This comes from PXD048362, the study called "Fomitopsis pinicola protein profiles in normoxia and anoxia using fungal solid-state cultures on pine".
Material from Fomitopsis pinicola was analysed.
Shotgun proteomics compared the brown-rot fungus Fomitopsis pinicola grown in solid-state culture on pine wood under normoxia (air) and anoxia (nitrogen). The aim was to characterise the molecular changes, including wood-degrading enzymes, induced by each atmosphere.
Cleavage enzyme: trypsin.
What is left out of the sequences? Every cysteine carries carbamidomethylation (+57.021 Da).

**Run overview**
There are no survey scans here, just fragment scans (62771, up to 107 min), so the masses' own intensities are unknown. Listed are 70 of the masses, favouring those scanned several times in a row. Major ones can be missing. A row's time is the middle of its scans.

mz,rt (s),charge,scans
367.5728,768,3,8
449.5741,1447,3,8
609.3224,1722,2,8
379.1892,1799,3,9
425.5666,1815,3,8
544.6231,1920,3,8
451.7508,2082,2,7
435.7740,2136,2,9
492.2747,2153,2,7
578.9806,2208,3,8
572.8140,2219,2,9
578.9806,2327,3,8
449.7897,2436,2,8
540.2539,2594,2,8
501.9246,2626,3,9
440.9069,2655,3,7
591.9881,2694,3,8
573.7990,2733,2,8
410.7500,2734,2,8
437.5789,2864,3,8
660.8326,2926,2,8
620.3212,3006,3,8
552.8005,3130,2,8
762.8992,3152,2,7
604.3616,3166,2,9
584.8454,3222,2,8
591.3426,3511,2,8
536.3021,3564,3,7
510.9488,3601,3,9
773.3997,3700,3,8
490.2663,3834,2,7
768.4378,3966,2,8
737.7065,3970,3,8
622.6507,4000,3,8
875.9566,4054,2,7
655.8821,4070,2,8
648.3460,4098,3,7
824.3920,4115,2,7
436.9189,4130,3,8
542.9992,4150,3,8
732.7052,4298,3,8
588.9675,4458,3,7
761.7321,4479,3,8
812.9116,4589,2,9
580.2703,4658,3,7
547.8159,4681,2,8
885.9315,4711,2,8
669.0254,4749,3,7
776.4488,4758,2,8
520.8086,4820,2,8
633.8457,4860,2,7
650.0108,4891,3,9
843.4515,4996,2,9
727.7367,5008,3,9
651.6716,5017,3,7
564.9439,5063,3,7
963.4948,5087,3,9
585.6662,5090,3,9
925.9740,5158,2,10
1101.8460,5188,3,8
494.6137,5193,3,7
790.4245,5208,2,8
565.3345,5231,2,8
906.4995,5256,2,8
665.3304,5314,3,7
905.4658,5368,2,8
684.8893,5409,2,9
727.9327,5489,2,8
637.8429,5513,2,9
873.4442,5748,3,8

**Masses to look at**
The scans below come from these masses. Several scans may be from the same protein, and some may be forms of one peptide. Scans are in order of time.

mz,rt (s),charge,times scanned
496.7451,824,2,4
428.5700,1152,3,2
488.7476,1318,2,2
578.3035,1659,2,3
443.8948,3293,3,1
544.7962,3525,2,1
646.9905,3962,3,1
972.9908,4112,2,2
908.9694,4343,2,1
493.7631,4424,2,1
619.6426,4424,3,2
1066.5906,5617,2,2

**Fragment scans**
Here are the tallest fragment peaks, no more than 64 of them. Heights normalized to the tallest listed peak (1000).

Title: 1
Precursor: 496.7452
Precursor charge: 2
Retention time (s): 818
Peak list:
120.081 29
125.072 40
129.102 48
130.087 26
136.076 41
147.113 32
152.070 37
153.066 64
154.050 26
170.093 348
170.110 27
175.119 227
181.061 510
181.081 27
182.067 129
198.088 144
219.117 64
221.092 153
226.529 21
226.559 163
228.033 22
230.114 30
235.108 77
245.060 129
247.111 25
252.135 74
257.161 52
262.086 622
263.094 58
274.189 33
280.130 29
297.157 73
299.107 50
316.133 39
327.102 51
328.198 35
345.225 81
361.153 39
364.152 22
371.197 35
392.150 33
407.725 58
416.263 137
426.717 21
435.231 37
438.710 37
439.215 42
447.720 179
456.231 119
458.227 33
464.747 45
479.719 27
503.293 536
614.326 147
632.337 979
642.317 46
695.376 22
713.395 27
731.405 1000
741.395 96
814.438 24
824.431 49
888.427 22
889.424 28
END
Peptide: NM(ox)VESAAVR (confidence 0.99)
Source protein: 40S ribosomal protein S26 (DAEQUDRAFT_658623, A0A165PMH2, Daedalea quercina)
Ion assignments: y1 175.119, b2-CH4SO 198.088, internal M(ox)V-CO 219.117, internal SAA 230.114, b2-NH3 245.060, internal M(ox)V 247.111, y2-NH3 257.161, b2 262.086, y2 274.189, b3-CH4SO 297.157, y3-NH3 328.198, y3 345.225, b3 361.153, y4 416.263, precursor-CH4SO 2+ 464.747, y5 503.293, y6-H2O 614.326, y6 632.337, y7-H2O 713.395, y7 731.405, y8-CH4SO 814.438

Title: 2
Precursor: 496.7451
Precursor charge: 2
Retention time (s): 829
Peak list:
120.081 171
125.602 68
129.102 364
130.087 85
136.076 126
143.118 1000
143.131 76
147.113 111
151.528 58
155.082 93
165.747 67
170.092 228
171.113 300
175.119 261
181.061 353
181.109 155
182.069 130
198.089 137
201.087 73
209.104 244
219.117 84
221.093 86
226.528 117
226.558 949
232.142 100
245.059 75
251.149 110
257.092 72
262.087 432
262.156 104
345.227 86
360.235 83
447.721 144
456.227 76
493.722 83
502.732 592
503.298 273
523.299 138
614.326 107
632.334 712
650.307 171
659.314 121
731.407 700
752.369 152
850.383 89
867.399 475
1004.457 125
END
The same precursor as scan 1 and at about the same time. The peaks in common include scan 1's b2, y1, y3, y5, y6 and y7.
Peptide: NM(ox)VESAAVR (confidence 0.99)
Source protein: 40S ribosomal protein S26 (DAEQUDRAFT_658623, A0A165PMH2, Daedalea quercina)
Ion assignments: y1 175.119, b2-CH4SO 198.089, b2-NH3 245.059, b2 262.087, y3 345.227, y5 503.298, y6-H2O 614.326, y6 632.334, y7 731.407

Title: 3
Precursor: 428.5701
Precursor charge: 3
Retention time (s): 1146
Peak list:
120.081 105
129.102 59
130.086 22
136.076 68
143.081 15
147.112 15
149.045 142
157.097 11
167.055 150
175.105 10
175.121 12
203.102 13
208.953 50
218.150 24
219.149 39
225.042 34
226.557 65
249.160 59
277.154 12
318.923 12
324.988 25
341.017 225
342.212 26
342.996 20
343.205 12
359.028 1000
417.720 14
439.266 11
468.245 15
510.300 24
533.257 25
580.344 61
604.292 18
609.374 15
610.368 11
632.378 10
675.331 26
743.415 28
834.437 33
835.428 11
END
Peptide: KVNPAVAAAEDAK (confidence 0.90)
Source protein: 40S ribosomal protein S26 (DAEQUDRAFT_658623, A0A165PMH2, Daedalea quercina)
Ion assignments: y1-H2O 129.102, y1-NH3 130.086, y1 147.112, y2 218.150, b3 342.212, b4 439.266, b5 510.300, y5 533.257, y6 604.292, b6 609.374, y7 675.331

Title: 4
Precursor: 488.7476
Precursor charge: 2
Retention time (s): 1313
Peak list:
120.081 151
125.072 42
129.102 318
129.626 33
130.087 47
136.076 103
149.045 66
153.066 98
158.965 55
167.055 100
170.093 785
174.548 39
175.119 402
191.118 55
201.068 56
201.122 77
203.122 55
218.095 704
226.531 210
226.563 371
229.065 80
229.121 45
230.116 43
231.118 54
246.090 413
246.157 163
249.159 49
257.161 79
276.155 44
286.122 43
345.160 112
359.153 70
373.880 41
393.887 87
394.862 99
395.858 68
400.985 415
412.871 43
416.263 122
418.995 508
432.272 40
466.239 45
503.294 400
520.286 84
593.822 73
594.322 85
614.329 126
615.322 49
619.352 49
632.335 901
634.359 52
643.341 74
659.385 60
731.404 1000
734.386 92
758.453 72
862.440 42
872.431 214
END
Relative to scan 2, the neutral mass is about 16.00 Da lighter. Recurring here: that scan's y1, y5, y6 and y7. Shifted by that mass: scan 2's b2 to 246.090.
Peptide: NMVESAAVR (confidence 0.99)
Source protein: 40S ribosomal protein S26 (DAEQUDRAFT_658623, A0A165PMH2, Daedalea quercina)
Ion assignments: y1 175.119, internal MV-CO 203.122, a2 218.095, b2-NH3 229.065, internal SAA 230.116, internal MV 231.118, b2 246.090, y2-NH3 257.161, b3 345.160, y4 416.263, y5 503.294, y6-H2O 614.329, y6 632.335, y7 731.404, y8 862.440

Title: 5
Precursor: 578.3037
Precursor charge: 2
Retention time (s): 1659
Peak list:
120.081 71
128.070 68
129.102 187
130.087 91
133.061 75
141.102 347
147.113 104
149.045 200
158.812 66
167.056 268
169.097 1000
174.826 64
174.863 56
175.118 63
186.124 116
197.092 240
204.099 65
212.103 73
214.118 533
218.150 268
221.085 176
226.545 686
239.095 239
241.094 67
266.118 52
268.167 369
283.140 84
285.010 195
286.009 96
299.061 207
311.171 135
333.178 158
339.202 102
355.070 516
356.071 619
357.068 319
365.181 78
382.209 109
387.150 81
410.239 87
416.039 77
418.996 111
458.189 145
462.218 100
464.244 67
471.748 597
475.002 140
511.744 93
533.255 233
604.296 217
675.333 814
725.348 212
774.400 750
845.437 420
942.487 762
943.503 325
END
Compared with scan 3, this peptide measures about 128.10 Da lighter. The peaks in common include that scan's y1, y2, y5, y6 and y7. Moved by the same mass: scan 3's b3 to 214.118 (b2 here), b4 to 311.171 (b3 here), b5 to 382.209 (b4 here).
Peptide: VNPAVAAAEDAK (confidence 0.99)
Source protein: 40S ribosomal protein S26 (DAEQUDRAFT_658623, A0A165PMH2, Daedalea quercina)
Ion assignments: y1-H2O 129.102, y1-NH3 130.087, internal PA-CO 141.102, y1 147.113, internal PA 169.097, a2 186.124, b2-NH3 197.092, internal NP 212.103, b2 214.118, y2 218.150, internal PAV 268.167, internal NPA 283.140, b3 311.171, y3 333.178, internal PAVA 339.202, b4-NH3 365.181, b4 382.209, internal AAED 387.150, internal PAVAA 410.239, y4 462.218, y10 2+ 471.748, y5 533.255, y6 604.296, y7 675.333, y8 774.400, y9 845.437, y10 942.487

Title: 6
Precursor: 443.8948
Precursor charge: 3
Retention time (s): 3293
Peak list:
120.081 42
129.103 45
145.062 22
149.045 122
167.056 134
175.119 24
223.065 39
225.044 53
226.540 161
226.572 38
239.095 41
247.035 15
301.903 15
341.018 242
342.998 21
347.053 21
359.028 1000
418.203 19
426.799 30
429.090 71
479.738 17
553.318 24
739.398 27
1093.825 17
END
Peptide: SGGELFWHLQR (confidence 0.90)
Source protein: Pkinase-domain-containing protein (DAEQUDRAFT_660362, A0A165U295, Daedalea quercina)
Ion assignments: imm F 120.081, b2 145.062, y1 175.119, y4 553.318, y5 739.398

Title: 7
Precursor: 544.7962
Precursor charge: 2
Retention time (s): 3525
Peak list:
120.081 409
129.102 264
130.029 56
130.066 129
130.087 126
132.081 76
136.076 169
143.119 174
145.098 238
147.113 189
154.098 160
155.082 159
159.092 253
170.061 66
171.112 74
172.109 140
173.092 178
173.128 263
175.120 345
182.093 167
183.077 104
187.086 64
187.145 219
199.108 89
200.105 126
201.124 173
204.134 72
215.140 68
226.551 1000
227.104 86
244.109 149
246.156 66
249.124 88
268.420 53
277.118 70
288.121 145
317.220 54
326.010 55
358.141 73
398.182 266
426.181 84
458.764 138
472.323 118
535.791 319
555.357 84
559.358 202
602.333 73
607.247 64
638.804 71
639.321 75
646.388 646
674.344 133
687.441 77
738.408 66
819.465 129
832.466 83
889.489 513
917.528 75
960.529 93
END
Peptide: QAGWSSILAR (confidence 0.99)
Source protein: Saccharopine dehydrogenase [NAD(+), L-lysine-forming] (FOMPIDRAFT_1021910, S8G1M1, Fomitopsis schrenkii)
Ion assignments: imm W 159.092, a2 172.109, y1 175.120, b2-H2O 182.093, b2-NH3 183.077, b2 200.105, y2 246.156, b4-NH3 426.181, y4 472.323, precursor-H2O 2+ 535.791, y5 559.358, y6 646.388, y7 832.466, y8 889.489, y9 960.529

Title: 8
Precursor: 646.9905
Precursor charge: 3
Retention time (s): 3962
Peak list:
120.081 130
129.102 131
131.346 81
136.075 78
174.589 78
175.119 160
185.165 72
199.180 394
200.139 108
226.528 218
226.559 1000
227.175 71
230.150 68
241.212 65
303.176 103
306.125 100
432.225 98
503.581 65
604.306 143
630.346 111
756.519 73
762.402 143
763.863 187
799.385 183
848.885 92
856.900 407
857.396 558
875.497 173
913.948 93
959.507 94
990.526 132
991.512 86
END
Peptide: LIDAGFDIYVERDEQR (confidence 0.90)
Source protein: Saccharopine dehydrogenase [NAD(+), L-lysine-forming] (FOMPIDRAFT_1021910, S8G1M1, Fomitopsis schrenkii)
Ion assignments: imm F 120.081, imm Y 136.075, y1 175.119, a2 199.180, b2 227.175, y2 303.176, y3 432.225, y9 2+ 604.306, y12 2+ 763.863, y13 2+ 799.385, y14 2+ 856.900, y14 2+ iso1 857.396

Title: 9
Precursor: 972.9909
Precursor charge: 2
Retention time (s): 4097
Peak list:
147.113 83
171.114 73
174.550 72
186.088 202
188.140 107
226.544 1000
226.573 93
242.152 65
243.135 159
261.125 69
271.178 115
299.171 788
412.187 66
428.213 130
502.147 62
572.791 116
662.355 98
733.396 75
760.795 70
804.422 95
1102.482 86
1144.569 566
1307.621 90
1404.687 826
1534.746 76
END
Peptide: LGQLEPYPNEAAMVEGVK (confidence 0.98)
Source protein: Saccharopine dehydrogenase [NAD(+), L-lysine-forming] (FOMPIDRAFT_1021910, S8G1M1, Fomitopsis schrenkii)
Ion assignments: y1 147.113, b2 171.114, internal GQ 186.088, internal QL 242.152, internal LE 243.135, internal PY 261.125, a3 271.178, b3 299.171, internal PNEA 412.187, internal GQLE 428.213, y11 2+ 572.791, y6 662.355, y7 733.396, y8 804.422, y11 1144.569, y12 1307.621, y13 1404.687

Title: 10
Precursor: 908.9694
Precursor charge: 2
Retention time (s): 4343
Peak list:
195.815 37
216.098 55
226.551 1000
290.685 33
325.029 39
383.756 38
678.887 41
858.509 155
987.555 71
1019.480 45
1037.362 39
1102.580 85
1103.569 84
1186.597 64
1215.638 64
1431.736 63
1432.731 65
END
Peptide: NTGLDTLDEPITTTIGR (confidence 0.90)
Source protein: Protein YIP (FOMPIDRAFT_124673, S8FTC1, Fomitopsis schrenkii)
Ion assignments: b2 216.098, y8 858.509, y9 987.555, y10 1102.580, y13 1431.736, y13 iso1 1432.731

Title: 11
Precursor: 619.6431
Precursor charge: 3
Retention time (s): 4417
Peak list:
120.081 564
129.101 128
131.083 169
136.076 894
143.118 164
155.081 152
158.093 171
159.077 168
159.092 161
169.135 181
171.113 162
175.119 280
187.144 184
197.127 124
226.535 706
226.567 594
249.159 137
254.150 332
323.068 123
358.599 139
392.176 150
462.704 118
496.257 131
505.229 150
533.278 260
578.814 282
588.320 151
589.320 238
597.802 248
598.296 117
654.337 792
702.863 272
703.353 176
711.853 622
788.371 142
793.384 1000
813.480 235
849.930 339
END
Peptide: GTLYDLEFLTDNSGRR (confidence 0.99)
Source protein: Saccharopine dehydrogenase [NAD(+), L-lysine-forming] (FOMPIDRAFT_1021910, S8G1M1, Fomitopsis schrenkii)
Ion assignments: imm F 120.081, a2 131.083, imm Y 136.076, y1-NH3 158.093, b2 159.077, y1 175.119, b3-H2O 254.150, internal DLEF 505.229, y9 2+ 533.278, y5 589.320, y10 2+ 597.802, y11 2+ 654.337, y12-NH3 2+ 703.353, y12 2+ 711.853, y7-NH3 788.371, y13 2+ 793.384, y14 2+ 849.930

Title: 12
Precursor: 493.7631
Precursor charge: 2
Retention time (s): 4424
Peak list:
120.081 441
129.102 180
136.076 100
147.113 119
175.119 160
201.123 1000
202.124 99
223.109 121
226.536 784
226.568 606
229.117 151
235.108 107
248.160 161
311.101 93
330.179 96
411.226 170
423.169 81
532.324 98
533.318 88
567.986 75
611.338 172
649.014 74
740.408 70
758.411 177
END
Peptide: DLFSIYTK (confidence 0.99)
Source protein: Protein YIP (FOMPIDRAFT_124673, S8FTC1, Fomitopsis schrenkii)
Ion assignments: imm F 120.081, y1-H2O 129.102, imm Y 136.076, y1 147.113, a2 201.123, a2 iso1 202.124, b2 229.117, internal FS 235.108, y2 248.160, y3 411.226, y5 611.338, y6-H2O 740.408, y6 758.411

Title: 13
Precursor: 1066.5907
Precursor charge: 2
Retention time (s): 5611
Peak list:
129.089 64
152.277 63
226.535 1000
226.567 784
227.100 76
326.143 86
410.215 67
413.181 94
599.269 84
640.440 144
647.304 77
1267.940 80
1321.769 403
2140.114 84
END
Peptide: LVPNNSWPSAPTDIPIIGLK (confidence 0.60)
Source protein: Saccharopine dehydrogenase [NAD(+), L-lysine-forming] (FOMPIDRAFT_1021910, S8G1M1, Fomitopsis schrenkii), if the peptide is right
Ion assignments: y6 640.440, y13 1321.769

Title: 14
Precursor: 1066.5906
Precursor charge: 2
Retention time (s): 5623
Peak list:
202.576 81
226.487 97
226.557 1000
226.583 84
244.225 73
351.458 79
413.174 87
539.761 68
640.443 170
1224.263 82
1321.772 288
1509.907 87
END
Peptide: LVPNNSWPSAPTDIPIIGLK (confidence 0.60)
Source protein: Saccharopine dehydrogenase [NAD(+), L-lysine-forming] (FOMPIDRAFT_1021910, S8G1M1, Fomitopsis schrenkii), if the peptide is right
Ion assignments: y6 640.443, y13 1321.772

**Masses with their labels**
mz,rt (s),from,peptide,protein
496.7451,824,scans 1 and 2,NM(ox)VESAAVR,40S ribosomal protein S26 (A0A165PMH2)
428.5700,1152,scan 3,KVNPAVAAAEDAK,40S ribosomal protein S26 (A0A165PMH2)
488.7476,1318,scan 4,NMVESAAVR,40S ribosomal protein S26 (A0A165PMH2)
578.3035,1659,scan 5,VNPAVAAAEDAK,40S ribosomal protein S26 (A0A165PMH2)
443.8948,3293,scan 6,SGGELFWHLQR,Pkinase-domain-containing protein (A0A165U295)
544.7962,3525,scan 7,QAGWSSILAR,"Saccharopine dehydrogenase [NAD(+), L-lysine-forming] (S8G1M1)"
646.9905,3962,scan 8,LIDAGFDIYVERDEQR,"Saccharopine dehydrogenase [NAD(+), L-lysine-forming] (S8G1M1)"
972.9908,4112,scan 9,LGQLEPYPNEAAMVEGVK,"Saccharopine dehydrogenase [NAD(+), L-lysine-forming] (S8G1M1)"
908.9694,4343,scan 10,NTGLDTLDEPITTTIGR,Protein YIP (S8FTC1)
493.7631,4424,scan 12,DLFSIYTK,Protein YIP (S8FTC1)
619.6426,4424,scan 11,GTLYDLEFLTDNSGRR,"Saccharopine dehydrogenase [NAD(+), L-lysine-forming] (S8G1M1)"
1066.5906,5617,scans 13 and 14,LVPNNSWPSAPTDIPIIGLK (uncertain),"Saccharopine dehydrogenase [NAD(+), L-lysine-forming] (S8G1M1), if the peptide is right"

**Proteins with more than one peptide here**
- Scans 1, 2, 3, 4 and 5: 3 peptides of 40S ribosomal protein S26 (DAEQUDRAFT_658623, A0A165PMH2, Daedalea quercina). These scans cover residues 43-51 and 108-120 of its 120 residues.
- Scans 7, 8, 9 and 11: 4 peptides of Saccharopine dehydrogenase [NAD(+), L-lysine-forming] (FOMPIDRAFT_1021910, S8G1M1, Fomitopsis schrenkii). These scans cover residues 29-44, 100-109, 115-130 and 159-176 of its 369 residues. Scans 13 and 14 may belong here too.
- Scans 10 and 12: 2 peptides of Protein YIP (FOMPIDRAFT_124673, S8FTC1, Fomitopsis schrenkii). These scans cover residues 97-121 of its 276 residues.